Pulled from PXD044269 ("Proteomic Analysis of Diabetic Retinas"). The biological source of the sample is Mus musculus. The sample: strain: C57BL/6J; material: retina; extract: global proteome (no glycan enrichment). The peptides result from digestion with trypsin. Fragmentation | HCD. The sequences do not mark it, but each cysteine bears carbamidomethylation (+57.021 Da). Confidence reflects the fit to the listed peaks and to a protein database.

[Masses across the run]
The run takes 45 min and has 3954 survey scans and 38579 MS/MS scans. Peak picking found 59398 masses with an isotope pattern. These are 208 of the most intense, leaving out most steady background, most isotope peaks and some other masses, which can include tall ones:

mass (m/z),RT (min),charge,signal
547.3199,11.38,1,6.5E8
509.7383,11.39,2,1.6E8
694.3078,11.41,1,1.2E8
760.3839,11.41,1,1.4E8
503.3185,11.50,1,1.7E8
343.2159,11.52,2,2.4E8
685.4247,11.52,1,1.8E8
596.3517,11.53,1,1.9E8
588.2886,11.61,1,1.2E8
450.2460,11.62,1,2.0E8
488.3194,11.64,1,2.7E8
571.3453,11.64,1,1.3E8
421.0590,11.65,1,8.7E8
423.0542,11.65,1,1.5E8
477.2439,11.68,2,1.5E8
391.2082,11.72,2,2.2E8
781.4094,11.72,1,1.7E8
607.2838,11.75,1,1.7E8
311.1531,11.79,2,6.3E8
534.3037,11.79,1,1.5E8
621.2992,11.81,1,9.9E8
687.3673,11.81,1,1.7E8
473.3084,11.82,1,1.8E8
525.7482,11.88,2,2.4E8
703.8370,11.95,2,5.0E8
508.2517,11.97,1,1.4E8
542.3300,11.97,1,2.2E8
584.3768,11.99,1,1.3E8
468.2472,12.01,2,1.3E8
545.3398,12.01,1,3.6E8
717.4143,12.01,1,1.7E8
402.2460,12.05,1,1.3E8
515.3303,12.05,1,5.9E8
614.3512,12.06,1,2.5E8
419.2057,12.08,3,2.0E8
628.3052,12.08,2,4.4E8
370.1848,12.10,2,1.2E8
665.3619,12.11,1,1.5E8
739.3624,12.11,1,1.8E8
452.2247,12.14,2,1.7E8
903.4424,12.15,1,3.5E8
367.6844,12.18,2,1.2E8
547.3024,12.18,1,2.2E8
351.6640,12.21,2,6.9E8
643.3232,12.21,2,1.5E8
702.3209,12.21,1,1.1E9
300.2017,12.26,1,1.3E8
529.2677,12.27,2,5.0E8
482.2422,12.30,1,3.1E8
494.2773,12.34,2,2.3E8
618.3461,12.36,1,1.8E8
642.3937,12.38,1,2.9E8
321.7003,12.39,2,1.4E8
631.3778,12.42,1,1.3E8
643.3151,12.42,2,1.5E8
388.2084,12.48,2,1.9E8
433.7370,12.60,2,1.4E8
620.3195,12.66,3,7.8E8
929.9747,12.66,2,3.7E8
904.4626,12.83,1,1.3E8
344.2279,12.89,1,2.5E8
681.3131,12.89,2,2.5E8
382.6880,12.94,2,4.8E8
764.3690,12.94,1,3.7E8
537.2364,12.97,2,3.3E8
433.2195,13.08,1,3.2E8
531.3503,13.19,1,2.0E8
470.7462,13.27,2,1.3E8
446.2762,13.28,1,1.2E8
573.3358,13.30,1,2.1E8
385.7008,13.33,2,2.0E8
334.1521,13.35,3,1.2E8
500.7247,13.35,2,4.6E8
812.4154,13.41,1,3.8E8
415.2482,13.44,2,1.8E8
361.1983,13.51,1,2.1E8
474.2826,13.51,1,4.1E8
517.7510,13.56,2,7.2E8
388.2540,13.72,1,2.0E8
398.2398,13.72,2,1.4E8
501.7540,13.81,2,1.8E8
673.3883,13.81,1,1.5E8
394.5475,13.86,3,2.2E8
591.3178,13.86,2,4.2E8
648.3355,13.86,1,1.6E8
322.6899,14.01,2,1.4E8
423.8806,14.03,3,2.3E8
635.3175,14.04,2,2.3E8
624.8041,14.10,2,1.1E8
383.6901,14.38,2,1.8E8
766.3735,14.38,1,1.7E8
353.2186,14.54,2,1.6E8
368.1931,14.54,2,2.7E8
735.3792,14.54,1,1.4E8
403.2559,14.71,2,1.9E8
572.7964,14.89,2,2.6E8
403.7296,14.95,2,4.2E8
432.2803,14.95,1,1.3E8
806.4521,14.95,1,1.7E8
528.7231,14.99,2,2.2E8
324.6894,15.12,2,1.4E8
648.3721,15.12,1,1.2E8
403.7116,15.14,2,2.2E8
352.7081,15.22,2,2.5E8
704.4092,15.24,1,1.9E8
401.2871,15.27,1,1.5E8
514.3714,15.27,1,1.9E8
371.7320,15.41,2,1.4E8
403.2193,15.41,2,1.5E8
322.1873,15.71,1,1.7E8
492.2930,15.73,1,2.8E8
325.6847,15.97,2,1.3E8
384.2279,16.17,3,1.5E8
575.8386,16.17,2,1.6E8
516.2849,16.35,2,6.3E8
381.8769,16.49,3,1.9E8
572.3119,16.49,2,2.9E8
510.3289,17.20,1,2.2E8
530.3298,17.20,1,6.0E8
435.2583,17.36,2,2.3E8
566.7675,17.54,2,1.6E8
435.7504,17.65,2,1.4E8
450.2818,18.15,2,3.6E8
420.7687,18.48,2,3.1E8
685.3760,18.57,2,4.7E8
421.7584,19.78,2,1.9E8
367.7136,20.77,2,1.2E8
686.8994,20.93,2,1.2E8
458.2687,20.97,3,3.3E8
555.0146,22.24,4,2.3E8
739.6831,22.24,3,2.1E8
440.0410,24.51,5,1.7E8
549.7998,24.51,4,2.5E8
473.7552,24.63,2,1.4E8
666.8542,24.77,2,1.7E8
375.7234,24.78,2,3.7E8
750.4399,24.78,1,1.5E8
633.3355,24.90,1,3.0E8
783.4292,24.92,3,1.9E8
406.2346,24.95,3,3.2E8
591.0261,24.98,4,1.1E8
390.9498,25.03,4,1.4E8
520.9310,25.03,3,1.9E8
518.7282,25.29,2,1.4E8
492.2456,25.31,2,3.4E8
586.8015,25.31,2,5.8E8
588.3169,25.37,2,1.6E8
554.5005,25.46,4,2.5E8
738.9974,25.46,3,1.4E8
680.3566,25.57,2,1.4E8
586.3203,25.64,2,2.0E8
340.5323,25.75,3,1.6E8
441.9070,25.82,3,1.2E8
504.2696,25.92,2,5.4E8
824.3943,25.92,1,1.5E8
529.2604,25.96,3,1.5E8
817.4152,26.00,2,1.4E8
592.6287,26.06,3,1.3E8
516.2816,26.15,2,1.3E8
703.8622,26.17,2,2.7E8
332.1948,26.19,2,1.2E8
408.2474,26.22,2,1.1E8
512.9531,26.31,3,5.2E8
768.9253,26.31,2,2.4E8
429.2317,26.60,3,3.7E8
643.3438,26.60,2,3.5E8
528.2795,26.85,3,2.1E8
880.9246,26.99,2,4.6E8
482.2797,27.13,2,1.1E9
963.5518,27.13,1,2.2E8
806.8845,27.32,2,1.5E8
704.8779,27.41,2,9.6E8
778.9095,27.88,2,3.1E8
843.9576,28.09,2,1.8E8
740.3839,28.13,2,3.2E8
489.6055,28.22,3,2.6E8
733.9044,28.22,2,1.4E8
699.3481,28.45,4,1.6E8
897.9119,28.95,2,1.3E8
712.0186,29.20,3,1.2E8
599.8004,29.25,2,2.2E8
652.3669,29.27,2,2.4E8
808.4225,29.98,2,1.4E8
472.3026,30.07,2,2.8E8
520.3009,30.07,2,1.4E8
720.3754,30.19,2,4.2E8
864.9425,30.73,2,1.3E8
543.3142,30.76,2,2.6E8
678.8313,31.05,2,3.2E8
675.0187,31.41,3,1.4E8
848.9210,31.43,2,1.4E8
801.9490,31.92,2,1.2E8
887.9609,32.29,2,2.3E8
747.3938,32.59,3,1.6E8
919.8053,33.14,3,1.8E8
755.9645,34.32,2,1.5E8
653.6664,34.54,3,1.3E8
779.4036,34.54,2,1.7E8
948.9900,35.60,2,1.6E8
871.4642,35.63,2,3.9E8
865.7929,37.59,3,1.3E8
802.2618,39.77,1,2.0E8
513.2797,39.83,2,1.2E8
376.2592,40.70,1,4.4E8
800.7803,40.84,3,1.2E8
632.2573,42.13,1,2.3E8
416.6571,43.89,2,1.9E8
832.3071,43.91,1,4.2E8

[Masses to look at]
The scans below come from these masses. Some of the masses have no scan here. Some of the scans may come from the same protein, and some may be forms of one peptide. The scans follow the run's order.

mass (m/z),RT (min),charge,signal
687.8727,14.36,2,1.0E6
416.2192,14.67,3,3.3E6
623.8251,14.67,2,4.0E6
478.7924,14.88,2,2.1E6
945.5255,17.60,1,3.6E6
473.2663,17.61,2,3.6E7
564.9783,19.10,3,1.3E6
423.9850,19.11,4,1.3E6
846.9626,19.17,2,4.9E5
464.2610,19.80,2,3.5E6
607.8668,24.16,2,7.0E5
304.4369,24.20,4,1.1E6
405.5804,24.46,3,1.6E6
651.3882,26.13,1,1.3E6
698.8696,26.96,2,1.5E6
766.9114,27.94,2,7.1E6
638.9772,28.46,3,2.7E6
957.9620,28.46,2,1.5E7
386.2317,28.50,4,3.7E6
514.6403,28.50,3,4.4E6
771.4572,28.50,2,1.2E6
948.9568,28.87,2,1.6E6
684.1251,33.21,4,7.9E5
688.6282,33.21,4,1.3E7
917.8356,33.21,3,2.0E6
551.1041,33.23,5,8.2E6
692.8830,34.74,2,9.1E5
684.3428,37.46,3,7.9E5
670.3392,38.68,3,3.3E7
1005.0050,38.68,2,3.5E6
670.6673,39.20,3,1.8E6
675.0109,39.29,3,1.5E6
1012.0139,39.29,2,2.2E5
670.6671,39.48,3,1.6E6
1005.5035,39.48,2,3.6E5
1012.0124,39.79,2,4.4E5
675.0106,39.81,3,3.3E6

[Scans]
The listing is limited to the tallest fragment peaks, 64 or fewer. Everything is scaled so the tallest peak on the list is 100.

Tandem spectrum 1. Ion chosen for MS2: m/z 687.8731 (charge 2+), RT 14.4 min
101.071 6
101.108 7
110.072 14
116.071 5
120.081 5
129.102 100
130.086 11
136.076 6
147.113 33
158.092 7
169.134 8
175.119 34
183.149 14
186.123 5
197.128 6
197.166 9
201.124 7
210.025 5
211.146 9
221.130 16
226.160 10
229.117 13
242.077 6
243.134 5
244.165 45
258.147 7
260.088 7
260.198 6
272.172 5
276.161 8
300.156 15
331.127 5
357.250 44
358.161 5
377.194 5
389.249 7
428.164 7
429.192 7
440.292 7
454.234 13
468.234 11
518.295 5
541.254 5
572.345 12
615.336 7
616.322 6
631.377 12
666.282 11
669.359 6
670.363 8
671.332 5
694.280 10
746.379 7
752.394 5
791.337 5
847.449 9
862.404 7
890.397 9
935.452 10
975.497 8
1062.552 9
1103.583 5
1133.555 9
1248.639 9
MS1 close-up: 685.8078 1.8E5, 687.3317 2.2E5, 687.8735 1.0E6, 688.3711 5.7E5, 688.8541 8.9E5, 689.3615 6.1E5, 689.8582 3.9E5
Fragment assignments: y1 +K = 147.113, y2 +P = 244.165, y4 +PV = 440.292, y11 = 1133.555, b9 = 935.452, b9++ = 468.234, y1-H2O = 129.102, y1-NH3 = 130.086, a1 = 101.108, H immonium = 110.072
Top hit: KISSD[Dehydrated]LDGHPVPK
Assignment confidence: very low, 15%
Runners-up: KISSDLD[Dehydrated]GHPVPK, very low, 15%; KIS[Dehydrated]SDLDGHPVPK, very low, 5%; KISS[Dehydrated]DLDGHPVPK, very low, 5%
Positional isomers that this scan does not fully resolve.
From: Transketolase (Tkt, P40142), if the peptide is right

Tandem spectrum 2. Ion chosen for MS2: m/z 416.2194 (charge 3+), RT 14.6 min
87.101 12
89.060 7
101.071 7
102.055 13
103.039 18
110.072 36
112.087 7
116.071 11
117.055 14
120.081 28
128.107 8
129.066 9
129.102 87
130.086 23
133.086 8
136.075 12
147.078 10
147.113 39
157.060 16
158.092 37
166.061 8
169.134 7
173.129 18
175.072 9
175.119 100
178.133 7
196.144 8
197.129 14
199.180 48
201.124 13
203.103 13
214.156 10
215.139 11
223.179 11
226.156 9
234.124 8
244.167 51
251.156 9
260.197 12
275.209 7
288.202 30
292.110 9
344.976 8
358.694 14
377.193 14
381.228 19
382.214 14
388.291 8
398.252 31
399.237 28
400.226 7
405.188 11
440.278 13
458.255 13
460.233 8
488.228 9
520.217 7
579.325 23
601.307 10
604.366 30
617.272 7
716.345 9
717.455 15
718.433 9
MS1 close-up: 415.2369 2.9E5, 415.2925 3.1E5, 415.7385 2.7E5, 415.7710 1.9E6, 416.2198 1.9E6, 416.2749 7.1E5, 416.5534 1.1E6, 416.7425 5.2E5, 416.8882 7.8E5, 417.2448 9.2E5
Fragment assignments: y1 +K = 147.113, y2 +P = 244.167, y4 +PV = 440.278, b2 +IS = 201.124, y1-H2O = 129.102, y1-NH3 = 130.086, y2-H2O = 226.156, a2 = 173.129, H immonium = 110.072
Top hit: ISSDLD[Dehydrated]GHPVPK
Assignment confidence: very low, 15%
Runners-up: ISSD[Dehydrated]LDGHPVPK, very low, 15%; ISS[Dehydrated]DLDGHPVPK, very low, 5%
Positional isomers that this scan does not fully resolve.
From: Transketolase (Tkt, P40142), if the peptide is right

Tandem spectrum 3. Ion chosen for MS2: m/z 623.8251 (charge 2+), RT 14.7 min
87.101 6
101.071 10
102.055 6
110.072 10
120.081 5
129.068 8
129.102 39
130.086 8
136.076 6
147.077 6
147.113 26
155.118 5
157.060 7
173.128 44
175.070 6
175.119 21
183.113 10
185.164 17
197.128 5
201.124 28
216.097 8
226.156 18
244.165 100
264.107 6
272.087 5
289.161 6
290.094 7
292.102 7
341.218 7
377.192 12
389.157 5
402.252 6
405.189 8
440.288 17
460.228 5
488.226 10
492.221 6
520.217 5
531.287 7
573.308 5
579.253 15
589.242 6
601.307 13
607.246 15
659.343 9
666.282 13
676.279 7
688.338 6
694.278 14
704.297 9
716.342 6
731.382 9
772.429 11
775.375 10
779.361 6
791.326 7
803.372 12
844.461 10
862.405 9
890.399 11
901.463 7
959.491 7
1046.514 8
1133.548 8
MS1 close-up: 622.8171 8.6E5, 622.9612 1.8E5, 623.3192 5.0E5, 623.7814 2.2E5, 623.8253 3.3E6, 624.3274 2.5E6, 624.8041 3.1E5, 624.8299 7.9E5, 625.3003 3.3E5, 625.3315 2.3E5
Fragment assignments: y1 +K = 147.113, y2 +P = 244.165, y4 +PV = 440.288, y7 +D[Dehydrated]GH = 731.382, y8 +L = 844.461, y9 +D = 959.491, y10 +S = 1046.514, y11 +S = 1133.548, b2 +IS = 201.124, y1-H2O = 129.102, y1-NH3 = 130.086, y2-H2O = 226.156, b2-H2O = 183.113, a2 = 173.128, internal D[Dehydrated]GH = 292.102, internal D[Dehydrated]GHP = 389.157, internal LD[Dehydrated]GH = 405.189, H immonium = 110.072
Top hit: ISSDLD[Dehydrated]GHPVPK
Assignment confidence: high, 85%
From: Transketolase (Tkt, P40142)

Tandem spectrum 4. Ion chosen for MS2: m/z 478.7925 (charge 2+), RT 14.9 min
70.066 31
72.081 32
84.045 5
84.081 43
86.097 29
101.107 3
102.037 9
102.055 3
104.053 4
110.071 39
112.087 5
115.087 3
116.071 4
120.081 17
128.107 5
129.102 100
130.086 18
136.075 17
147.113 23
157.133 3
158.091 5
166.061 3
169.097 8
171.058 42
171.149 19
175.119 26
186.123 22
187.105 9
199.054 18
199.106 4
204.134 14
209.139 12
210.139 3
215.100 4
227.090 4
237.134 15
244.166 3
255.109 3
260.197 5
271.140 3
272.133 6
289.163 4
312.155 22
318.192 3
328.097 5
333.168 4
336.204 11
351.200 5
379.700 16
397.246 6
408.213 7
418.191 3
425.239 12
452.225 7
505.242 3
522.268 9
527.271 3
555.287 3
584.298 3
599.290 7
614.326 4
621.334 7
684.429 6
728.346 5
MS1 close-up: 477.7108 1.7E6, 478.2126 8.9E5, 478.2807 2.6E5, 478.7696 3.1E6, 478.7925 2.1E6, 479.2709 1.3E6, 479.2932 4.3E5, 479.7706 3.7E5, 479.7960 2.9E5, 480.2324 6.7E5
Fragment assignments: y1 +K = 147.113, y2 +L = 260.197, y6 = 684.429, b6 = 584.298, y1-H2O = 129.102, y1-NH3 = 130.086, P immonium = 70.066, K-NH3 immonium = 84.081, L/I immonium = 86.097, K immonium = 101.107
Top hit: SGKPAE[Methyl]LLK
Assignment confidence: low, 40%
From: Transketolase (Tkt, P40142), if the peptide is right

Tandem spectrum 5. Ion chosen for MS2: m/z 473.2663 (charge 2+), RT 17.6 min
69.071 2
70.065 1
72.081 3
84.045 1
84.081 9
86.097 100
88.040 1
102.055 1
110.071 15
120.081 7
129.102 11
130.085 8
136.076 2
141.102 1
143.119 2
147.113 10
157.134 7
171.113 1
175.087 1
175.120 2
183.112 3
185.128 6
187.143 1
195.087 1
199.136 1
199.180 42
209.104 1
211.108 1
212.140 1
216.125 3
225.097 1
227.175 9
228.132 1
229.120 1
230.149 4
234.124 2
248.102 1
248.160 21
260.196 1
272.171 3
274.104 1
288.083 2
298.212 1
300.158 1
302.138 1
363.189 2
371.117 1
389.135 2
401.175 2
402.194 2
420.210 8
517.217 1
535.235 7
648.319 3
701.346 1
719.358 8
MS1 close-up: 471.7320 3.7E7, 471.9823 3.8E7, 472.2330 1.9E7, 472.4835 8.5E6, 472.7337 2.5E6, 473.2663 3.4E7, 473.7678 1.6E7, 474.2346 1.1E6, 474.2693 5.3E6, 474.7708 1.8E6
Fragment assignments: y1 +K = 147.113, y2 +T = 248.160, y3 +D = 363.189, y4 +G = 420.210, y5 +D = 535.235, y6 +L = 648.319, y7 +A = 719.358, b2 +II = 227.175, b3 +A = 298.212, y1-H2O = 129.102, y1-NH3 = 130.085, y2-H2O = 230.149, y4-H2O = 402.194, y7-H2O = 701.346, a2 = 199.180, internal IA-CO = 157.134, internal IA = 185.128, internal LD = 229.120, internal GDT = 274.104, internal DGD = 288.083, internal ALD = 300.158, K-NH3 immonium = 84.081, L/I immonium = 86.097, D immonium = 88.040
Top hit: IIALDGDTK
Assignment confidence: very high, 99%
From: Transketolase (Tkt, P40142)

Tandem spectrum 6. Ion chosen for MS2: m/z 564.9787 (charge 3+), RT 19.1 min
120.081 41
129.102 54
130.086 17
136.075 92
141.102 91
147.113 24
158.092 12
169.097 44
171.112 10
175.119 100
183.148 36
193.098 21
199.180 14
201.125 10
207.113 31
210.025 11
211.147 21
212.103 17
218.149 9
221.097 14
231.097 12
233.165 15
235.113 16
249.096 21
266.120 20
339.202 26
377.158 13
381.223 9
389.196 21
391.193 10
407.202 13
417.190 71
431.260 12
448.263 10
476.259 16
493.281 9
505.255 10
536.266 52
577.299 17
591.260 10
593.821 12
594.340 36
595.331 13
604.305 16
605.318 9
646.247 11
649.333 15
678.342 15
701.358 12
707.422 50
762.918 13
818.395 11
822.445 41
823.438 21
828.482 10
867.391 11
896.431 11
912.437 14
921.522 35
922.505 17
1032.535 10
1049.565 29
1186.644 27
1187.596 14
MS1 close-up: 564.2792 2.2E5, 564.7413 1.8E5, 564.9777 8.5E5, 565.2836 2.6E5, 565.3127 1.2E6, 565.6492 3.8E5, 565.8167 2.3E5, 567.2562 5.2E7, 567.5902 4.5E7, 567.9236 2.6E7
Fragment assignments: y1 +R = 175.119, y4 +YQK = 594.340, y5 +I = 707.422, y6 +D = 822.445, y7 +V = 921.522, y8 +Q = 1049.565, y9 +H = 1186.644, y9++ = 593.821, y12++ +PLQ = 762.918, b2 +PA = 169.097, y1-NH3 = 158.092, y8-NH3 = 1032.535, y10-NH3++ = 649.333, a2 = 141.102, internal PLQ = 339.202, internal PLQH = 476.259, Y immonium = 136.075
Top hit: PAPLQHQVDIYQKR
Assignment confidence: very high, 99%
From: Transketolase (Tkt, P40142)

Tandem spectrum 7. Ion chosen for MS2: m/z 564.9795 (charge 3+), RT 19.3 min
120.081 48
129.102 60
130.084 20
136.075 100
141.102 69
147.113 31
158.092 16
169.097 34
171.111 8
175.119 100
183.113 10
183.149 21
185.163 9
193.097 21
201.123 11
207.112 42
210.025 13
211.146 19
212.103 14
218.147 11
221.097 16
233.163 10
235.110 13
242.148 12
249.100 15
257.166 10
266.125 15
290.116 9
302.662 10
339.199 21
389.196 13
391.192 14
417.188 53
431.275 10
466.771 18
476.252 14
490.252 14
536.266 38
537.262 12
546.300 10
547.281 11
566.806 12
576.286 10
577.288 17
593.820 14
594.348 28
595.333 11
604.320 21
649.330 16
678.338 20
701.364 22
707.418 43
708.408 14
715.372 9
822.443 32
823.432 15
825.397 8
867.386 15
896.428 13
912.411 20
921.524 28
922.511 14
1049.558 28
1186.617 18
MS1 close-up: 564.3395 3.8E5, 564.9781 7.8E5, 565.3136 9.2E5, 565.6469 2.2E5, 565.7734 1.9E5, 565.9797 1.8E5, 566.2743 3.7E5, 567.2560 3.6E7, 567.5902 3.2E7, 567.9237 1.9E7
The same precursor as scan 6 and at about the same time. Shared peaks include scan 6's b2, y1, y5, y6, y7, y8 and y9++.
Fragment assignments: y1 +R = 175.119, y3 +QK = 431.275, y5 +IY = 707.418, y6 +D = 822.443, y7 +V = 921.524, y8 +Q = 1049.558, y9 +H = 1186.617, y9++ = 593.820, b2 +PA = 169.097, y1-NH3 = 158.092, y10-NH3++ = 649.330, a2 = 141.102, internal PLQ = 339.199, internal PLQHQ = 604.320, Y immonium = 136.075
Top hit: PAPLQHQVDIYQKR
Assignment confidence: very high, 99%
From: Transketolase (Tkt, P40142)

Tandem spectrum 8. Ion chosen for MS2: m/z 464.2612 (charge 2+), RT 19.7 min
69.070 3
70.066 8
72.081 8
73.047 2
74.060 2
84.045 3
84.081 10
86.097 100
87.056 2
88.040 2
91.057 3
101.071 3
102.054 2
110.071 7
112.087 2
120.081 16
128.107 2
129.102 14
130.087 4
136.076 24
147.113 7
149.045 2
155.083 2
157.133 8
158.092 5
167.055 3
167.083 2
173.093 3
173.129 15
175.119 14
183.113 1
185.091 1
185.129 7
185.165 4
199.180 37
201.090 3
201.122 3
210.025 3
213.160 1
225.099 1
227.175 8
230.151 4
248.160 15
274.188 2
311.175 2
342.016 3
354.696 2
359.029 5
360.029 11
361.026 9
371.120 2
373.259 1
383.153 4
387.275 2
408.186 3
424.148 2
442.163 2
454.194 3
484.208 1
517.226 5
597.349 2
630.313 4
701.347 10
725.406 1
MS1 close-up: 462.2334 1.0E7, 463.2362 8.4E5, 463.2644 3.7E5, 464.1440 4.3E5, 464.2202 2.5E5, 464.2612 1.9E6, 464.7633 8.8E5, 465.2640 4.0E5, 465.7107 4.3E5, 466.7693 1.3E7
Fragment assignments: y1 +K = 147.113, y2 +T = 248.160, y5 +DGD[Dehydrated] = 517.226, y6 +L = 630.313, y7 +A = 701.347, b2 +II = 227.175, y1-H2O = 129.102, y1-NH3 = 130.087, y2-H2O = 230.151, a2 = 199.180, internal IA-CO = 157.133, internal IA = 185.129, internal DGD[Dehydrated]T = 371.120, internal LDGD[Dehydrated] = 383.153, T immonium = 74.060, K-NH3 immonium = 84.081, L/I immonium = 86.097, D immonium = 88.040
Top hit: IIALDGD[Dehydrated]TK
Assignment confidence: low, 45%
Runners-up: IIALD[Dehydrated]GDTK, low, 45%
Positional isomers that this scan does not fully resolve.
From: Transketolase (Tkt, P40142)

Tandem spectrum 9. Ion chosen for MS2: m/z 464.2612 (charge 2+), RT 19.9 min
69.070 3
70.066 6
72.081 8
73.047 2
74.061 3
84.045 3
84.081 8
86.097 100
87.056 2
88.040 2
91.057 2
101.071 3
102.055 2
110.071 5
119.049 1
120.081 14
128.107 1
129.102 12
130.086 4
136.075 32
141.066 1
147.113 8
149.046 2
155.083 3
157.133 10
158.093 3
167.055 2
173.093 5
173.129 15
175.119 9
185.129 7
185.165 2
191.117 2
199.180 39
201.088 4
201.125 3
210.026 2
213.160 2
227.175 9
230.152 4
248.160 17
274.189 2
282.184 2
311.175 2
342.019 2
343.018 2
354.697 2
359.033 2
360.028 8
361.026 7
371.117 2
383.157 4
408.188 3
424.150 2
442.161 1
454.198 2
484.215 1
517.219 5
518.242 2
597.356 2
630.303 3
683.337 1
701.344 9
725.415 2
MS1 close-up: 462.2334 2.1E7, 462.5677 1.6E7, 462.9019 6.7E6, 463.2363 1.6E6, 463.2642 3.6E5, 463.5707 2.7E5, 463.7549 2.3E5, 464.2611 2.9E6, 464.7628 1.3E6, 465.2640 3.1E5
Fragment assignments: y1 +K = 147.113, y2 +T = 248.160, y5 +DGD[Dehydrated] = 517.219, y6 +L = 630.303, y7 +A = 701.344, b2 +II = 227.175, y1-H2O = 129.102, y1-NH3 = 130.086, y2-H2O = 230.152, y7-H2O = 683.337, a2 = 199.180, internal IA-CO = 157.133, internal IA = 185.129, internal DGD[Dehydrated]T = 371.117, internal LDGD[Dehydrated] = 383.157, T immonium = 74.061, K-NH3 immonium = 84.081, L/I immonium = 86.097, D immonium = 88.040
Top hit: IIALDGD[Dehydrated]TK
Assignment confidence: low, 45%
Runners-up: IIALD[Dehydrated]GDTK, low, 45%
Positional isomers that this scan does not fully resolve.
From: Transketolase (Tkt, P40142)

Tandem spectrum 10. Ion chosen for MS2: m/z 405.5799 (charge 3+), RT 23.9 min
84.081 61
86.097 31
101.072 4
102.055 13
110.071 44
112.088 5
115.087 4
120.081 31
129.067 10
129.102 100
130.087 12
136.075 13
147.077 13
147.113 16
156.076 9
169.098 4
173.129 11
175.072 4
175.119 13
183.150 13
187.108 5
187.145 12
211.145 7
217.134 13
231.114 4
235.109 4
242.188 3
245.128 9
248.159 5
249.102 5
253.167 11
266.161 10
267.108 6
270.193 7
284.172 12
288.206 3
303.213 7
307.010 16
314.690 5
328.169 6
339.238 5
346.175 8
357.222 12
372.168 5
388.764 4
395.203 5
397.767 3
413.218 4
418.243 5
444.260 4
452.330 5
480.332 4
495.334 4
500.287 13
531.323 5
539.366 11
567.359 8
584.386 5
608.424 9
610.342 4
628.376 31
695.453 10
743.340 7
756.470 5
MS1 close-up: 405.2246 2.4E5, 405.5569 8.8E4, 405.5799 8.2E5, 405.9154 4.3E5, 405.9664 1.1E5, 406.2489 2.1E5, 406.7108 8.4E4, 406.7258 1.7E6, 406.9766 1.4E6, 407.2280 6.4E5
Fragment assignments: y1 +K = 147.113, y2 +R = 303.213, y3 +D = 418.243, y4 +L = 531.323, y5 +P = 628.376, y5++ = 314.690, y6 +K = 756.470, b2 +PF = 245.128, b3 +T = 346.175, y1-H2O = 129.102, y1-NH3 = 130.087, a2 = 217.134, internal IKP = 339.238, K-NH3 immonium = 84.081, L/I immonium = 86.097, R-NH3 immonium = 112.088, F immonium = 120.081
Top hit: PFTIKPLDRK
Assignment confidence: very high, 99%
From: Transketolase (Tkt, P40142)

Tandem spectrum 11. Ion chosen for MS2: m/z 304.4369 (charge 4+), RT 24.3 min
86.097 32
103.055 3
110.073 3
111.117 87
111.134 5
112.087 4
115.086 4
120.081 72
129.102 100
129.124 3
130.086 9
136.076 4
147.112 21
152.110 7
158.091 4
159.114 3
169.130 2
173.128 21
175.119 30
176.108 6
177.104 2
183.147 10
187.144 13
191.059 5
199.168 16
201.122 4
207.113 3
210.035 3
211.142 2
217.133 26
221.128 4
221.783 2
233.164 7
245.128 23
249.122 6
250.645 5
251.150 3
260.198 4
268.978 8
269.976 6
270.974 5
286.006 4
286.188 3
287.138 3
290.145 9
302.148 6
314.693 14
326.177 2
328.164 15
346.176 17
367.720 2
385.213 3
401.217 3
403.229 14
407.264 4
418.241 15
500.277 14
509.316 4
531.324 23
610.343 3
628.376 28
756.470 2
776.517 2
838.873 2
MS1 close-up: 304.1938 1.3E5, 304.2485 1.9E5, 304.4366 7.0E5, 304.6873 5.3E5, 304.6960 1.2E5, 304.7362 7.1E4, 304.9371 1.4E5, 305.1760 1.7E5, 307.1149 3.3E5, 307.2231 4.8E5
The same neutral mass as scan 10, at another charge and at about the same time. The peaks in common include scan 10's b2, b3, y1, y3, y4, y5, y5++ and y6.
Fragment assignments: y1 +K = 147.112, y2++ +R = 152.110, y3 +D = 418.241, y4 +L = 531.324, y5 +P = 628.376, y5++ = 314.693, y6 +K = 756.470, b2 +PF = 245.128, b3 +T = 346.176, y1-H2O = 129.102, y1-NH3 = 130.086, y2-NH3 = 286.188, y3-NH3 = 401.217, b3-H2O = 328.164, a2 = 217.133, internal PL-CO = 183.147, internal PL = 211.142, internal FT-CO = 221.128, internal FT = 249.122, L/I immonium = 86.097, R-NH3 immonium = 112.087, F immonium = 120.081
Top hit: PFTIKPLDRK
Assignment confidence: very high, 99%
From: Transketolase (Tkt, P40142)

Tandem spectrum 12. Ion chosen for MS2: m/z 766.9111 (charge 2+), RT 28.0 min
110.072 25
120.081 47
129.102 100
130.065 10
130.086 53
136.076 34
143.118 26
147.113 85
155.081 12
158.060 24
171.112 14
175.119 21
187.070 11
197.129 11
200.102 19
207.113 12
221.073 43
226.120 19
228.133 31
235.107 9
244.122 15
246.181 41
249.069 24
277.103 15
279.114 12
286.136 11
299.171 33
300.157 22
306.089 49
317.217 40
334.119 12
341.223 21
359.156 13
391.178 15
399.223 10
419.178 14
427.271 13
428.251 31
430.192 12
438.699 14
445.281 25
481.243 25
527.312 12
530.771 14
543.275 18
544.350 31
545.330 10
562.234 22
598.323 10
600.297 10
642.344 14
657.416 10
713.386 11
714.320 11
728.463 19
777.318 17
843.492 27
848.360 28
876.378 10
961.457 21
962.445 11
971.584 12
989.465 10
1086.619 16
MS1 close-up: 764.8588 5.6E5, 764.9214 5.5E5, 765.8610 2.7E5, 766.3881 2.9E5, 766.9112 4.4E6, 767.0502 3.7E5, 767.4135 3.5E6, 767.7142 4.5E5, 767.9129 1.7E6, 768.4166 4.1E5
Fragment assignments: none
Top hit: no peptide assigned

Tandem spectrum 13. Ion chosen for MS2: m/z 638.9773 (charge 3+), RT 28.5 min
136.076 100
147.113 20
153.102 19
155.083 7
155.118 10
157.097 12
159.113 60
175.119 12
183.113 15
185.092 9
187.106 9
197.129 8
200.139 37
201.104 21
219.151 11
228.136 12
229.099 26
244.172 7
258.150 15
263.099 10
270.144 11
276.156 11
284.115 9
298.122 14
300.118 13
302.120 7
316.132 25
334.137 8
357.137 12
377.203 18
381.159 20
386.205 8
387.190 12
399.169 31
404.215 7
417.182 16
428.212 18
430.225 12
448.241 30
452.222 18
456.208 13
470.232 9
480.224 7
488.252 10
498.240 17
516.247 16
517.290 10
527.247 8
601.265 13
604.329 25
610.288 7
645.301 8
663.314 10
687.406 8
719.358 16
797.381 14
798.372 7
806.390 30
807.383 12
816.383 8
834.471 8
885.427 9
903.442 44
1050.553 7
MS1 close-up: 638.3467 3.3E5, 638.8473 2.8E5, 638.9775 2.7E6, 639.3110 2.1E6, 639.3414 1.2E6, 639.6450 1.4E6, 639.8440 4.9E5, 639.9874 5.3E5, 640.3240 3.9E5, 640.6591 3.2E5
Fragment assignments: y1 +K = 147.113, y2 +E = 276.156, y3 +T = 377.203, y4 +A = 448.241, y6 +GV = 604.329, y7 +D = 719.358, y8 +S = 806.390, y9 +P = 903.442, y9++ = 452.222, y15++ = 816.383, b2 +SV = 187.106, y9-H2O = 885.427, y15-H2O++ = 807.383, a2 = 159.113, internal GV = 157.097, internal PS = 185.092, internal VP = 197.129, internal GVA = 228.136, internal PM = 229.099, internal PMS-H2O = 298.122, internal PSD = 300.118, internal PMS = 316.132, internal PMST = 417.182, internal PSDGV = 456.208, internal PMSTV = 516.247, internal PSDGVA = 527.247, internal PMSTVF = 663.314, Y immonium = 136.076
Top hit: SVPMSTVFYPSDGVATEK
Assignment confidence: very high, 98%
From: Transketolase (Tkt, P40142)

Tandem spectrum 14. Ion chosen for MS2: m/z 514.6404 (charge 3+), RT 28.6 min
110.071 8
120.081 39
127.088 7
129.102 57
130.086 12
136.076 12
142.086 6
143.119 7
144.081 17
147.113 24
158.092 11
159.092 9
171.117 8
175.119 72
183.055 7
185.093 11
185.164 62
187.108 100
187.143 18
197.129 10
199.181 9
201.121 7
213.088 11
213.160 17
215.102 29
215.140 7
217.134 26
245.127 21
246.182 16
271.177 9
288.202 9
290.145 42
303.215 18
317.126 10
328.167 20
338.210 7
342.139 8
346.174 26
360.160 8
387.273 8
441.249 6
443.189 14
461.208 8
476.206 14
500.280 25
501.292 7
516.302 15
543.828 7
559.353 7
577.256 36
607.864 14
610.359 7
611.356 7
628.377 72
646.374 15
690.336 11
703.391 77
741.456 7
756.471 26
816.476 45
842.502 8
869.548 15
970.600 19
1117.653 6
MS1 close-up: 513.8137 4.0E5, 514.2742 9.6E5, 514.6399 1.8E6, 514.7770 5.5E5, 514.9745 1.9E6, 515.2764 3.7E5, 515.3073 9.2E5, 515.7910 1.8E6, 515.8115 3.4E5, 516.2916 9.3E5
Compared with scan 11, the neutral mass is about 327.18 Da heavier. Shared peaks include that scan's y1, y5 and y6.
Fragment assignments: y1 +K = 147.113, y2 +R = 303.215, y5 +PLD = 628.377, y6 +K = 756.471, y7 +I = 869.548, y8 +T = 970.600, y9 +F = 1117.653, y10++ +P = 607.864, b2 +VL = 213.160, y1-H2O = 129.102, y1-NH3 = 130.086, y5-H2O = 610.359, y5-NH3 = 611.356, a2 = 185.164, internal PFT-H2O = 328.167, internal PFT = 346.174, F immonium = 120.081
Top hit: VLDPFTIKPLDRK
Assignment confidence: very high, 99%
From: Transketolase (Tkt, P40142)

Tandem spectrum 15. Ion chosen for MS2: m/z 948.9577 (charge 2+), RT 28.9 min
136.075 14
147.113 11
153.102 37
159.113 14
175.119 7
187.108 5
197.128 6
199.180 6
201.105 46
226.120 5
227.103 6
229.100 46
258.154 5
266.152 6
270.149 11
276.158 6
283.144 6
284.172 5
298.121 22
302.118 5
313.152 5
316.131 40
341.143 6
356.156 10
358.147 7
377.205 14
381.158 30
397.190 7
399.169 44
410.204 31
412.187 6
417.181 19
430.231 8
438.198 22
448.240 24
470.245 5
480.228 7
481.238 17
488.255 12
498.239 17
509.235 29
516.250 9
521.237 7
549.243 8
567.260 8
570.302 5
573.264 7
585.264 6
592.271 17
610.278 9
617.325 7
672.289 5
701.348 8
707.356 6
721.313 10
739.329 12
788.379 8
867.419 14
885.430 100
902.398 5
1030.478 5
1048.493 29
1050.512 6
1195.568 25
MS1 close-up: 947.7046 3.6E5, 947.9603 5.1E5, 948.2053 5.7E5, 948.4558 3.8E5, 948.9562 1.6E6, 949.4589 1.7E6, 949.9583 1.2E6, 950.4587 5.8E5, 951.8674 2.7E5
Against scan 13, this peptide measures about 18.01 Da lighter. Shared peaks include scan 13's b2, y1, y2, y3 and y4. Shifted by that mass: that scan's y7 to 701.348, y8 to 788.379, y9 to 885.430.
Fragment assignments: y1 +K = 147.113, y2 +E = 276.158, y3 +T = 377.205, y4 +A = 448.240, y7 +D[Dehydrated]GV = 701.348, y8 +S = 788.379, y9 +P = 885.430, y10 +Y = 1048.493, y11 +F = 1195.568, b2 +SV = 187.108, y4-H2O = 430.231, y9-H2O = 867.419, y10-H2O = 1030.478, b3-H2O = 266.152, b4-H2O = 397.190, b6-H2O = 585.264, a2 = 159.113, internal PMS-H2O = 298.121, internal PMS = 316.131, internal PMST = 417.181, internal PSD[Dehydrated]GV = 438.198, internal PSD[Dehydrated]GVA = 509.235, internal PMSTV = 516.250, Y immonium = 136.075
Top hit: SVPMSTVFYPSD[Dehydrated]GVATEK
Assignment confidence: moderate, 80%
From: Transketolase (Tkt, P40142), if the peptide is right

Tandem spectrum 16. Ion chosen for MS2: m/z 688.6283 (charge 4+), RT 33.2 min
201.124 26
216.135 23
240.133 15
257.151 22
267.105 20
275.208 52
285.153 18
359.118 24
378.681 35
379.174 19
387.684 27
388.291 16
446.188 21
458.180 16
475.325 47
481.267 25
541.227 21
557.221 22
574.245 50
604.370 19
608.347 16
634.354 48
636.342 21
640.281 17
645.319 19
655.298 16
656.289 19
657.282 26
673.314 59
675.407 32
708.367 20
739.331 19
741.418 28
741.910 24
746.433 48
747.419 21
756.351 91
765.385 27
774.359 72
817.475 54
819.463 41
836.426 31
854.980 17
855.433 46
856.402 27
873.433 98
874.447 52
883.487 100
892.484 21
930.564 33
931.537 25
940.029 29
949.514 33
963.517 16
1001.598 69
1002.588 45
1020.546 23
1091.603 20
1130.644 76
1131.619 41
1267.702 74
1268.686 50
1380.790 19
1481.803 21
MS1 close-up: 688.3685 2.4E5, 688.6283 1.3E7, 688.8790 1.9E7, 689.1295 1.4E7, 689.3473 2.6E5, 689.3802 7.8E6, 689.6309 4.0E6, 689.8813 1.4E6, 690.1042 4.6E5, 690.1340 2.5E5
Fragment assignments: y2 +KK = 275.208, y3 +L = 388.291, y4 +S = 475.325, y5 +E = 604.370, y6 +A = 675.407, y7 +A = 746.433, y8 +A = 817.475, y9 +L = 930.564, y10 +A = 1001.598, y11 +E = 1130.644, y12 +H = 1267.702, y12++ = 634.354, y13 +L = 1380.790, y14++ +T = 741.418, y16++ +GV = 819.463, y17++ +A = 854.980, y18++ +G = 883.487, y19++ +I = 940.029, y25++ = 1268.686, b2 +SK = 216.135, b4 +DD = 446.188, b5 +Q = 574.245, b6 +V = 673.314, b7 +T = 774.359, b7++ = 387.684, b8 +V = 873.433, y19-NH3++ = 931.537, b5-NH3 = 557.221, b6-H2O = 655.298, b6-NH3 = 656.289, b7-H2O = 756.351, b7-H2O++ = 378.681, b7-NH3++ = 379.174, b8-H2O = 855.433, b8-NH3 = 856.402, a6 = 645.319, internal VT = 201.124, internal GAGV = 285.153, internal DDQ = 359.118
Top hit: SKDDQVTVIGAGVTLHEALAAAESLKK
Assignment confidence: very high, 99%
From: Transketolase (Tkt, P40142)

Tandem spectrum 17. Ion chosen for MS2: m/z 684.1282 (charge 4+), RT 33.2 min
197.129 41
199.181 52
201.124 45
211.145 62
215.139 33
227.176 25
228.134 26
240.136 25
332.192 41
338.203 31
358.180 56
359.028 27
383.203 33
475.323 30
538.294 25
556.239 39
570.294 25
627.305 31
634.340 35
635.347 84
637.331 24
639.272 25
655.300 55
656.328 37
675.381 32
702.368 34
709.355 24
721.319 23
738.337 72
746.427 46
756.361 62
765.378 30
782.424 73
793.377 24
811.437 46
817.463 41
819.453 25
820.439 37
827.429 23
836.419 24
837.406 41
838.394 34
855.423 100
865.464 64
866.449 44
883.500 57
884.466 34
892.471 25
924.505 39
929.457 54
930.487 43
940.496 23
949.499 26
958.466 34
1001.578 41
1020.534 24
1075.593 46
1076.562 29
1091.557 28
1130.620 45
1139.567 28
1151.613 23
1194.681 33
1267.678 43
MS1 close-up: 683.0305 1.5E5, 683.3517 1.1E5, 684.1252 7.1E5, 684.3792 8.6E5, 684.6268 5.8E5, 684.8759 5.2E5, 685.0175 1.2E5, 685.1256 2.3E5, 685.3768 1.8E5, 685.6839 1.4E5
Fragment assignments: y4 = 475.323, y6++ +AE = 338.203, y7 +A = 746.427, y8 +A = 817.463, y10 +AL = 1001.578, y11 +E = 1130.620, y12 +H = 1267.678, y12++ = 634.340, y16++ = 819.453, y18++ +GA = 883.500, b5 = 556.239, b6 +V = 655.300, b7 +T = 756.361, b8 +V = 855.423, b25+++ = 820.439, y15-NH3++ = 782.424, b7-H2O = 738.337, b8-H2O = 837.406, b8-NH3 = 838.394, a6 = 627.305, internal AGV = 228.134
Top hit: SKDD[Dehydrated]QVTVIGAGVTLHEALAAAESLKK
Assignment confidence: very low, 35%
Runners-up: SKD[Dehydrated]DQVTVIGAGVTLHEALAAAESLKK, very low, 35%; S[Dehydrated]KDDQVTVIGAGVTLHEALAAAESLKK, very low, 15%
Positional isomers that this scan does not fully resolve.
From: Transketolase (Tkt, P40142)

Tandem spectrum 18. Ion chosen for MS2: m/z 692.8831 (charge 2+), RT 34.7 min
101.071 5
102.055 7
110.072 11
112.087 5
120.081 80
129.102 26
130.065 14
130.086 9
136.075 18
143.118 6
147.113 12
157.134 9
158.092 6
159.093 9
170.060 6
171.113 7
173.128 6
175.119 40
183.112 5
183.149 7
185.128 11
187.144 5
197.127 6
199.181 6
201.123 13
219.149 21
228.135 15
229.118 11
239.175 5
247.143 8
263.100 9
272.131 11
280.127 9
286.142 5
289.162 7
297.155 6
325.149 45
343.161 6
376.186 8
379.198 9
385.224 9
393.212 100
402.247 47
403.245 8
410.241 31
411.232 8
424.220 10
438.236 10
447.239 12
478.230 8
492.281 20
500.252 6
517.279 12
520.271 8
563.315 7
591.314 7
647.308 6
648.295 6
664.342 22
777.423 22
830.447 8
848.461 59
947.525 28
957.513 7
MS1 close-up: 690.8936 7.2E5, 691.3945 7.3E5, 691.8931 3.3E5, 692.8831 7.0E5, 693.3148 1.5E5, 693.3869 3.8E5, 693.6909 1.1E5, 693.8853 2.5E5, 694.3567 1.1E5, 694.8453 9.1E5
Fragment assignments: none
Top hit: none found

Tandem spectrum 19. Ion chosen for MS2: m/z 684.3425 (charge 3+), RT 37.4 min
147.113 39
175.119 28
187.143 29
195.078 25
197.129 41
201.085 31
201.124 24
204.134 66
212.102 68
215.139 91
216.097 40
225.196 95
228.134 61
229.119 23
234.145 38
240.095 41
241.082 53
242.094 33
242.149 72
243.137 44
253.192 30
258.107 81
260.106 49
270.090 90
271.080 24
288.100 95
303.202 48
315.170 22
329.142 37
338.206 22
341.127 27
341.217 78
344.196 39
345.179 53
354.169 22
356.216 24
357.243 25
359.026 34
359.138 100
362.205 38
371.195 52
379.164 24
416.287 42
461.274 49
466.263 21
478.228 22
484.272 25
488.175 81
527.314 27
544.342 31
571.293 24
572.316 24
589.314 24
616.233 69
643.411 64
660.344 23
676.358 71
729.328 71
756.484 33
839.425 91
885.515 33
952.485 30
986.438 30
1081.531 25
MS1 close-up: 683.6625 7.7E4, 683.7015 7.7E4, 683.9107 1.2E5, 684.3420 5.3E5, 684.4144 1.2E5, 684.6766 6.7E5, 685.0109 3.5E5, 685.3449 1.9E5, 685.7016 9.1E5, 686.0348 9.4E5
Fragment assignments: y1 +K = 147.113, y2 +S = 234.145, y3 +Q = 362.205, y4 +V = 461.274, y6 +SQ = 676.358, y7 +Y = 839.425, y9 +EI = 1081.531, b2 +[Acetyl]-NM = 288.100, b3 +A = 359.138, b4 +E = 488.175, b5 +Q = 616.233, b6 +I = 729.328, y3-H2O = 344.196, y3-NH3 = 345.179, b2-H2O = 270.090, b2-NH3 = 271.080, b3-H2O = 341.127, a2 = 260.106, internal EQI = 371.195, internal YSQ = 379.164, internal YSQV = 478.228
Top hit: [Acetyl]-NMAEQIIQEIYSQVQSK
Assignment confidence: high, 90%
From: Transketolase (Tkt, P40142)

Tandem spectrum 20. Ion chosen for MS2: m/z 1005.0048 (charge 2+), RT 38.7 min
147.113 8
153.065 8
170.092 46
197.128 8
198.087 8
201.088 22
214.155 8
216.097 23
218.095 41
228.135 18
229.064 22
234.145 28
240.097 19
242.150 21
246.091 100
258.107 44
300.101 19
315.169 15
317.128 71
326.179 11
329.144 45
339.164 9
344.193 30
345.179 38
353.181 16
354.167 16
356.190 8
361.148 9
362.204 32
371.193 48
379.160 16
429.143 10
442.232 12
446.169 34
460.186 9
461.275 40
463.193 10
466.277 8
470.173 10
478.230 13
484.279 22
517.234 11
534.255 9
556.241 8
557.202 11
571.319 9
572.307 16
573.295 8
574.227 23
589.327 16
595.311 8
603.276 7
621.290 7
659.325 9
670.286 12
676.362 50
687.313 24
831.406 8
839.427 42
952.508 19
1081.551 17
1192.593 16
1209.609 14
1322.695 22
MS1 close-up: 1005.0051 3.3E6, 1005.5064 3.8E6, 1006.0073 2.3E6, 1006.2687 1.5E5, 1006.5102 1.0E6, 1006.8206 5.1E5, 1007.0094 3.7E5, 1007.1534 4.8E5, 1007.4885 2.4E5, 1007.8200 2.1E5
Compared with scan 19, the neutral mass is about 42.01 Da lighter. The peaks in common include scan 19's y1, y2, y3, y4, y6, y7 and y9. Shifted by that mass: that scan's b2 to 246.091, b3 to 317.128, b4 to 446.169, b5 to 574.227, b6 to 687.313.
Fragment assignments: y1 +K = 147.113, y2 +S = 234.145, y3 +Q = 362.204, y4 +V = 461.275, y5 +Q = 589.327, y6 +S = 676.362, y7 +Y = 839.427, y8 +I = 952.508, y9 +E = 1081.551, y10 +Q = 1209.609, y11 +I = 1322.695, b2 +NM = 246.091, b3 +A = 317.128, b4 +E = 446.169, b5 +Q = 574.227, b6 +I = 687.313, y3-H2O = 344.193, y3-NH3 = 345.179, y5-H2O = 571.319, y5-NH3 = 572.307, y10-NH3 = 1192.593, b2-NH3 = 229.064, b3-NH3 = 300.101, b4-NH3 = 429.143, b5-NH3 = 557.202, b6-NH3 = 670.286, a2 = 218.095, internal SQ-H2O = 198.087, internal AE = 201.088, internal QI-CO = 214.155, internal SQ = 216.097, internal QV = 228.135, internal EQ-H2O = 240.097, internal QI = 242.150, internal EQ = 258.107, internal SQV = 315.169, internal AEQ = 329.144, internal EQI-H2O = 353.181, internal QVQ = 356.190, internal YSQ-H2O = 361.148, internal EQI = 371.193, internal YSQ = 379.160, internal AEQI = 442.232, internal MAEQ = 460.186, internal YSQV = 478.230, internal EQII = 484.279, internal QEIY = 534.255
Top hit: NMAEQIIQEIYSQVQSK
Assignment confidence: very high, 99%
From: Transketolase (Tkt, P40142)

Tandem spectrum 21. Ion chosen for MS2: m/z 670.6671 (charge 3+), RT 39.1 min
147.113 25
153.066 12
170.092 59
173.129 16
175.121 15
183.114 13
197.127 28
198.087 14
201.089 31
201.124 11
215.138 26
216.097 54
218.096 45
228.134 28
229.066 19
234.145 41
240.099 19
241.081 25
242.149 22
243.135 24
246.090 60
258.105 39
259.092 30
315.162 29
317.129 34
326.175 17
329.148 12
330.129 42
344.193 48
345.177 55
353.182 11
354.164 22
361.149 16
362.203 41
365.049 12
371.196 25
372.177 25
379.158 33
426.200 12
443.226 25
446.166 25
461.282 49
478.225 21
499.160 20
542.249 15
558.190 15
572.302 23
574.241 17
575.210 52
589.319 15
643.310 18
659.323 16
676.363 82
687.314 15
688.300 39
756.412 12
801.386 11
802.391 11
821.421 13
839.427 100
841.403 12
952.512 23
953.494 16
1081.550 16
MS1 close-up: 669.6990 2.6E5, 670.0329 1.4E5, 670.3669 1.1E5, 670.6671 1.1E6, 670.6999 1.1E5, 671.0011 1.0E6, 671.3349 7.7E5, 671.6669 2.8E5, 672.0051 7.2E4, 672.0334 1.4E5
Against scan 20, the neutral mass is about 0.98 Da heavier. Recurring here: that scan's b4, y1, y2, y3, y6, y7, y8 and y9. Moved by the same mass: that scan's b5 to 575.210, b6 to 688.300.
Fragment assignments: y1 +K = 147.113, y2 +S = 234.145, y3 +Q = 362.203, y6 +SQV = 676.363, y7 +Y = 839.427, y8 +I = 952.512, y9 +E = 1081.550, b2 +NM = 246.090, b3 +A = 317.129, b4 +E = 446.166, b5 +Q[Deamidated] = 575.210, b6 +I = 688.300, b7 +I = 801.386, y3-H2O = 344.193, y3-NH3 = 345.177, y5-NH3 = 572.302, y7-H2O = 821.421, b2-NH3 = 229.066, b5-NH3 = 558.190, a2 = 218.096, internal SQ-H2O = 198.087, internal AE = 201.089, internal Q[Deamidated]I-CO = 215.138, internal SQ = 216.097, internal QV = 228.134, internal EQ[Deamidated]-H2O = 241.081, internal IQ = 242.149, internal Q[Deamidated]I = 243.135, internal EQ[Deamidated] = 259.092, internal AEQ[Deamidated] = 330.129, internal EQ[Deamidated]I-H2O = 354.164, internal YSQ-H2O = 361.149, internal EQ[Deamidated]I = 372.177, internal YSQ = 379.158, internal SQVQ = 443.226, b7 13C = 802.391
Top hit: NMAEQ[Deamidated]IIQEIYSQVQSK
Assignment confidence: very high, 98%
From: Transketolase (Tkt, P40142)

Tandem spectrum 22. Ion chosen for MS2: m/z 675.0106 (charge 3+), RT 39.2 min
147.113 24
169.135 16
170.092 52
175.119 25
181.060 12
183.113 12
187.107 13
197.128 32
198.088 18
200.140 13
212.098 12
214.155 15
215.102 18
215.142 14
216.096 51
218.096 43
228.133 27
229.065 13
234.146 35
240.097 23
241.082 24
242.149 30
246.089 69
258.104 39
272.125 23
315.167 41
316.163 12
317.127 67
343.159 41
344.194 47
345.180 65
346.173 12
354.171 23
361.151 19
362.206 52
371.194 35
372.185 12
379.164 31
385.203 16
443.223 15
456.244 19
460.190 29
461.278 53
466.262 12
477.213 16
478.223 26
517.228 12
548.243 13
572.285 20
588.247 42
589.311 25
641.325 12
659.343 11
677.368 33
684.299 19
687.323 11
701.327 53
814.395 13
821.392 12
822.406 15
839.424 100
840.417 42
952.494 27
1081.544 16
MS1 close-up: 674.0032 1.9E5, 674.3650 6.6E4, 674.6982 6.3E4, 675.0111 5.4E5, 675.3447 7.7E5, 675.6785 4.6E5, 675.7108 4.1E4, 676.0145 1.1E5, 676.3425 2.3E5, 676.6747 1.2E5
Relative to scan 20, the neutral mass is about 14.01 Da heavier. Shared peaks include scan 20's b3, y1, y2, y3, y4, y7, y8 and y9. Shifted by that mass: that scan's b4 to 460.190, b5 to 588.247, b6 to 701.327.
Fragment assignments: y1 +K = 147.113, y2 +S = 234.146, y3 +Q = 362.206, y4 +V = 461.278, y7 +YSQ = 839.424, y8 +I = 952.494, y9 +E = 1081.544, b2 +NM = 246.089, b3 +A = 317.127, b4 +E[Methyl] = 460.190, b5 +Q = 588.247, b6 +I = 701.327, y3-H2O = 344.194, y3-NH3 = 345.180, y6-NH3 = 659.343, y7-NH3 = 822.406, b2-NH3 = 229.065, b6-NH3 = 684.299, a2 = 218.096, internal AE[Methyl]-CO = 187.107, internal SQ-H2O = 198.088, internal QV-CO = 200.140, internal QI-CO = 214.155, internal AE[Methyl] = 215.102, internal SQ = 216.096, internal QV = 228.133, internal QI = 242.149, internal E[Methyl]Q = 272.125, internal SQV = 315.167, internal AE[Methyl]Q = 343.159, internal YSQ-H2O = 361.151, internal IQE = 371.194, internal YSQ = 379.164, internal SQVQ = 443.223, internal AE[Methyl]QI = 456.244
Top hit: NMAE[Methyl]QIIQEIYSQVQSK
Assignment confidence: high, 90%
From: Transketolase (Tkt, P40142)

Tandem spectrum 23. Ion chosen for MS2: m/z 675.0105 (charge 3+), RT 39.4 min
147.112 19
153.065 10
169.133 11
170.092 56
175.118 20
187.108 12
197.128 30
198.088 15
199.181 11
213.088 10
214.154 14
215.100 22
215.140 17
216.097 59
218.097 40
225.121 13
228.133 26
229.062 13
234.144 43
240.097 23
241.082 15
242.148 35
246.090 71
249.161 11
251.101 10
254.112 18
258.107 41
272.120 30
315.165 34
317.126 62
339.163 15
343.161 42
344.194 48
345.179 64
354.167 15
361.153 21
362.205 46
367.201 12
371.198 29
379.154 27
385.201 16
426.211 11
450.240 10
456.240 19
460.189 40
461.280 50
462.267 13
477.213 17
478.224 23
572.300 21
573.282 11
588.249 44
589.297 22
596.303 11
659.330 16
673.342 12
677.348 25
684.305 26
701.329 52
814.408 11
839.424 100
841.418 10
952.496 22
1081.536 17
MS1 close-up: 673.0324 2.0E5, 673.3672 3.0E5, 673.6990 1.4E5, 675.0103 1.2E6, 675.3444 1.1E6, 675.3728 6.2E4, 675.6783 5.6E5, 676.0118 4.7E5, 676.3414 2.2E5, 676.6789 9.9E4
The same precursor as scan 22 and at about the same time. The peaks in common include that scan's b6, y1, y2, y3, y4, y7, y8 and y9.
Fragment assignments: y1 +K = 147.112, y2 +S = 234.144, y3 +Q = 362.205, y4 +V = 461.280, y7 +YSQ = 839.424, y8 +I = 952.496, y9 +E = 1081.536, b2 +NM = 246.090, b3 +A = 317.126, b4 +E[Methyl] = 460.189, b5 +Q = 588.249, b6 +I = 701.329, b7 +I = 814.408, y3-H2O = 344.194, y3-NH3 = 345.179, y5-NH3 = 572.300, y6-NH3 = 659.330, y10-H2O++ = 596.303, b2-NH3 = 229.062, b6-NH3 = 684.305, a2 = 218.097, internal AE[Methyl]-CO = 187.108, internal SQ-H2O = 198.088, internal QI-CO = 214.154, internal AE[Methyl] = 215.100, internal SQ = 216.097, internal QV = 228.133, internal QE-H2O = 240.097, internal QI = 242.148, internal YS = 251.101, internal QE = 258.107, internal SQV = 315.165, internal AE[Methyl]Q = 343.161
Top hit: NMAE[Methyl]QIIQEIYSQVQSK
Assignment confidence: high, 90%
From: Transketolase (Tkt, P40142)

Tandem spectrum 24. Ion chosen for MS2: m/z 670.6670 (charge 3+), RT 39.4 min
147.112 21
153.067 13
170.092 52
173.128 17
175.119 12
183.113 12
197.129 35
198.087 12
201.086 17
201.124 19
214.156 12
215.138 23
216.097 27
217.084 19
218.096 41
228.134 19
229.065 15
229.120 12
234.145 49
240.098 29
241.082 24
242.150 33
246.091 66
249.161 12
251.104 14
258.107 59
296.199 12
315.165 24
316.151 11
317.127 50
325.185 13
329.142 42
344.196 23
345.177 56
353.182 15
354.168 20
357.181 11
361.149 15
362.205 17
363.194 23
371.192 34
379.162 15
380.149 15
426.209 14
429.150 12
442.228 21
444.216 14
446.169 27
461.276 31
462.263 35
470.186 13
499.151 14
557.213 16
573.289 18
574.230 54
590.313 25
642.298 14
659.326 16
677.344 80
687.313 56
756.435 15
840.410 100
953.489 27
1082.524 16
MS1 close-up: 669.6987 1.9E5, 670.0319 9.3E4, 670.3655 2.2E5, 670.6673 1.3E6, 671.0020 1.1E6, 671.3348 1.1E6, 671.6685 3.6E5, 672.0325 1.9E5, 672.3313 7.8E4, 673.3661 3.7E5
Same precursor as scan 21 and at about the same time. A modification may sit on another residue here, which would move the fragments between the two sites. Shared peaks include that scan's b2, b3, b4, y1, y2 and y3.
Fragment assignments: y1 +K = 147.112, y2 +S = 234.145, y3 +Q = 362.205, y4 +V = 461.276, y5 +Q[Deamidated] = 590.313, y6 +S = 677.344, y7 +Y = 840.410, y8 +I = 953.489, y9 +E = 1082.524, b2 +NM = 246.091, b3 +A = 317.127, b4 +E = 446.169, b5 +Q = 574.230, b6 +I = 687.313, y3-H2O = 344.196, y3-NH3 = 345.177, y5-NH3 = 573.289, y6-H2O = 659.326, b2-NH3 = 229.065, b4-NH3 = 429.150, a2 = 218.096, internal QS-H2O = 198.087, internal AE = 201.086, internal Q[Deamidated]V-CO = 201.124, internal QI-CO = 214.156, internal QS = 216.097, internal SQ[Deamidated] = 217.084, internal VQ = 228.134, internal Q[Deamidated]V = 229.120, internal EQ-H2O = 240.098, internal QI = 242.150, internal YS = 251.104, internal EQ = 258.107, internal VQS = 315.165, internal SQ[Deamidated]V = 316.151, internal AEQ = 329.142, internal EQI-H2O = 353.182, internal EQI = 371.192, internal AEQI = 442.228
Top hit: NMAEQIIQEIYSQ[Deamidated]VQSK
Assignment confidence: moderate, 75%
Runners-up: NMAEQIIQEIYSQVQ[Deamidated]SK, very low, 20%
Positional isomers that this scan does not fully resolve.
From: Transketolase (Tkt, P40142)

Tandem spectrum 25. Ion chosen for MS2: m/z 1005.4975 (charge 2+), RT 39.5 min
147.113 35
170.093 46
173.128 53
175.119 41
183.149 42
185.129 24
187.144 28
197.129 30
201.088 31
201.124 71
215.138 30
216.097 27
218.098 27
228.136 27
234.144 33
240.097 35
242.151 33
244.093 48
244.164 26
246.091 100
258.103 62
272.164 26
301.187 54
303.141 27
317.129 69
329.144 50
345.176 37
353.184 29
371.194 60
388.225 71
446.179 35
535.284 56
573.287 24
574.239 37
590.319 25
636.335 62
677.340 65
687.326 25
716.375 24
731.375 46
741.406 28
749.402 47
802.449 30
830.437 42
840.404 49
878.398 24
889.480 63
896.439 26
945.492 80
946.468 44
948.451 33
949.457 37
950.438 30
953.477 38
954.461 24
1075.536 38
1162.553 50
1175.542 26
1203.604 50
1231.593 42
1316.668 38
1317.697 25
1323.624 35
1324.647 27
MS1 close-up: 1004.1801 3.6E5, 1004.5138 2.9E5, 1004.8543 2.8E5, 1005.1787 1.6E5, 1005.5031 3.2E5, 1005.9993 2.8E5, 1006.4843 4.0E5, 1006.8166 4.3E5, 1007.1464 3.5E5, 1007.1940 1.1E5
The same neutral mass as scan 21, in a different charge state and at about the same time. A modification may sit on another residue here, which would move the fragments between the two sites. Shared peaks include that scan's b2, b3, y1 and y2.
Fragment assignments: y1 +K = 147.113, y2 +S = 234.144, y5 +QVQ[Deamidated] = 590.319, y6 +S = 677.340, y7 +Y = 840.404, y8 +I = 953.477, b2 +NM = 246.091, b3 +A = 317.129, b4 +E = 446.179, b5 +Q = 574.239, b6 +I = 687.326, y3-H2O = 345.176, y5-NH3 = 573.287, a2 = 218.098, internal AEQ = 329.144, internal EQI-H2O = 353.184, internal EQI = 371.194
Top hit: NMAEQIIQEIYSQVQ[Deamidated]SK
Assignment confidence: moderate, 75%
Runners-up: NMAEQIIQEIYSQ[Deamidated]VQSK, very low, 25%
Positional isomers that this scan does not fully resolve.
From: Transketolase (Tkt, P40142)

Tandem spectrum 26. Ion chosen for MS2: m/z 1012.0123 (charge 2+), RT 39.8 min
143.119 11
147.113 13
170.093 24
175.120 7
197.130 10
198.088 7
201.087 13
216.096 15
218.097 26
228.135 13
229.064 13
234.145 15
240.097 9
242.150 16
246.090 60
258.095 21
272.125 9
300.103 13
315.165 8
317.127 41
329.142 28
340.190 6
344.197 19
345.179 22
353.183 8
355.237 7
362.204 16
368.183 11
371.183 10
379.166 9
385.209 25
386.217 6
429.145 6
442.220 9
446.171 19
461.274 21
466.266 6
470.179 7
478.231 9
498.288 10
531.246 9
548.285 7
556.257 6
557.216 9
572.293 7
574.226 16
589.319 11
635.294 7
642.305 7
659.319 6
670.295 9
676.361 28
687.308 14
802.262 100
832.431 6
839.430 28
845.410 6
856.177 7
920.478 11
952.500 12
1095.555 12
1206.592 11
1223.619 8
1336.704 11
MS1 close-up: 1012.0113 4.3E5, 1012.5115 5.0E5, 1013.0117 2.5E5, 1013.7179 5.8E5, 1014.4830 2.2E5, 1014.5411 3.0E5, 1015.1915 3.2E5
The same neutral mass as scan 22, in a different charge state. A modification may sit on another residue here, which would move the fragments between the two sites. Recurring here: that scan's b2, b3, y1, y2, y3, y4, y7 and y8.
Fragment assignments: y1 +K = 147.113, y2 +S = 234.145, y3 +Q = 362.204, y4 +V = 461.274, y6 +SQ = 676.361, y7 +Y = 839.430, y8 +I = 952.500, y9 +E[Methyl] = 1095.555, y9++ = 548.285, y10 +Q = 1223.619, y11 +I = 1336.704, b2 +NM = 246.090, b3 +A = 317.127, b4 +E = 446.171, b5 +Q = 574.226, b6 +I = 687.308, y3-H2O = 344.197, y3-NH3 = 345.179, y5-NH3 = 572.293, y10-NH3 = 1206.592, b2-NH3 = 229.064, b3-NH3 = 300.103, b4-NH3 = 429.145, b6-NH3 = 670.295, a2 = 218.097, a6 = 659.319, internal SQ-H2O = 198.088, internal AE = 201.087, internal SQ = 216.096, internal QV = 228.135, internal QI = 242.150, internal QE[Methyl] = 272.125, internal SQV = 315.165, internal AEQ = 329.142, internal IQE[Methyl] = 385.209, internal YSQV = 478.231, internal IIQE[Methyl] = 498.288
Top hit: NMAEQIIQE[Methyl]IYSQVQSK
Assignment confidence: high, 90%
From: Transketolase (Tkt, P40142)

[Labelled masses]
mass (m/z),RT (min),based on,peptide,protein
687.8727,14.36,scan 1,KISSD[Dehydrated]LDGHPVPK (only a guess),"Tkt, if the peptide is right"
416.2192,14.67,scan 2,ISSDLD[Dehydrated]GHPVPK (only a guess),"Tkt, if the peptide is right"
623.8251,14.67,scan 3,ISSDLD[Dehydrated]GHPVPK,Tkt
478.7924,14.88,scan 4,SGKPAE[Methyl]LLK (only a guess),"Tkt, if the peptide is right"
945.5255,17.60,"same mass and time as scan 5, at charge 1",IIALDGDTK,Tkt
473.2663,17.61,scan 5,IIALDGDTK,Tkt
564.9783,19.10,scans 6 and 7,PAPLQHQVDIYQKR,Tkt
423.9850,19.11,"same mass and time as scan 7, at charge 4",PAPLQHQVDIYQKR,Tkt
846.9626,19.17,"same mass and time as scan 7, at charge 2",PAPLQHQVDIYQKR,Tkt
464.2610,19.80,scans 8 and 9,IIALDGD[Dehydrated]TK (site uncertain),Tkt
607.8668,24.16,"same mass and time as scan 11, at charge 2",PFTIKPLDRK,Tkt
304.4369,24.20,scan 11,PFTIKPLDRK,Tkt
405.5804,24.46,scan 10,PFTIKPLDRK,Tkt
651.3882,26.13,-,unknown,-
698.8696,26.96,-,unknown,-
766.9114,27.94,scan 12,unknown,-
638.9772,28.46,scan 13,SVPMSTVFYPSDGVATEK,Tkt
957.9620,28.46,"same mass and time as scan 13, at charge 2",SVPMSTVFYPSDGVATEK,Tkt
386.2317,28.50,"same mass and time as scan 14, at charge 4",VLDPFTIKPLDRK,Tkt
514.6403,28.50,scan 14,VLDPFTIKPLDRK,Tkt
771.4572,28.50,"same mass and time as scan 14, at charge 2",VLDPFTIKPLDRK,Tkt
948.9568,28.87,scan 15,SVPMSTVFYPSD[Dehydrated]GVATEK (uncertain),"Tkt, if the peptide is right"
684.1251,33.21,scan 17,SKDD[Dehydrated]QVTVIGAGVTLHEALAAAESLKK (site uncertain),Tkt
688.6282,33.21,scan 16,SKDDQVTVIGAGVTLHEALAAAESLKK,Tkt
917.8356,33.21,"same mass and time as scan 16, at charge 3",SKDDQVTVIGAGVTLHEALAAAESLKK,Tkt
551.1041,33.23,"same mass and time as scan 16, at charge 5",SKDDQVTVIGAGVTLHEALAAAESLKK,Tkt
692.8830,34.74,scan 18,unknown,-
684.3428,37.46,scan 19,[Acetyl]-NMAEQIIQEIYSQVQSK,Tkt
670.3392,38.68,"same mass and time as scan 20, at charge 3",NMAEQIIQEIYSQVQSK,Tkt
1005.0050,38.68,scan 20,NMAEQIIQEIYSQVQSK,Tkt
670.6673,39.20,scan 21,NMAEQ[Deamidated]IIQEIYSQVQSK,Tkt
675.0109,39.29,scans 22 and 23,NMAE[Methyl]QIIQEIYSQVQSK,Tkt
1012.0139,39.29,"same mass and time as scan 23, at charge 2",NMAE[Methyl]QIIQEIYSQVQSK,Tkt
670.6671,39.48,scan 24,NMAEQIIQEIYSQ[Deamidated]VQSK (site uncertain),Tkt
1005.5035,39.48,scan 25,NMAEQIIQEIYSQVQ[Deamidated]SK (site uncertain),Tkt
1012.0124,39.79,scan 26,NMAEQIIQE[Methyl]IYSQVQSK,Tkt
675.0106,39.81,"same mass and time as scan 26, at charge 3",NMAEQIIQE[Methyl]IYSQVQSK,Tkt

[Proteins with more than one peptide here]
- Scans 3, 5, 6, 7, 8, 9, 10, 11, 13, 14, 16, 17, 19, 20, 21, 22, 23, 24, 25 and 26: 8 peptides of Transketolase (Tkt, P40142). These scans cover residues 103-114, 192-205, 265-281, 335-343, 439-456, 498-524 and 531-543 of its 623 residues. Scans 1, 2, 4 and 15 may belong here too.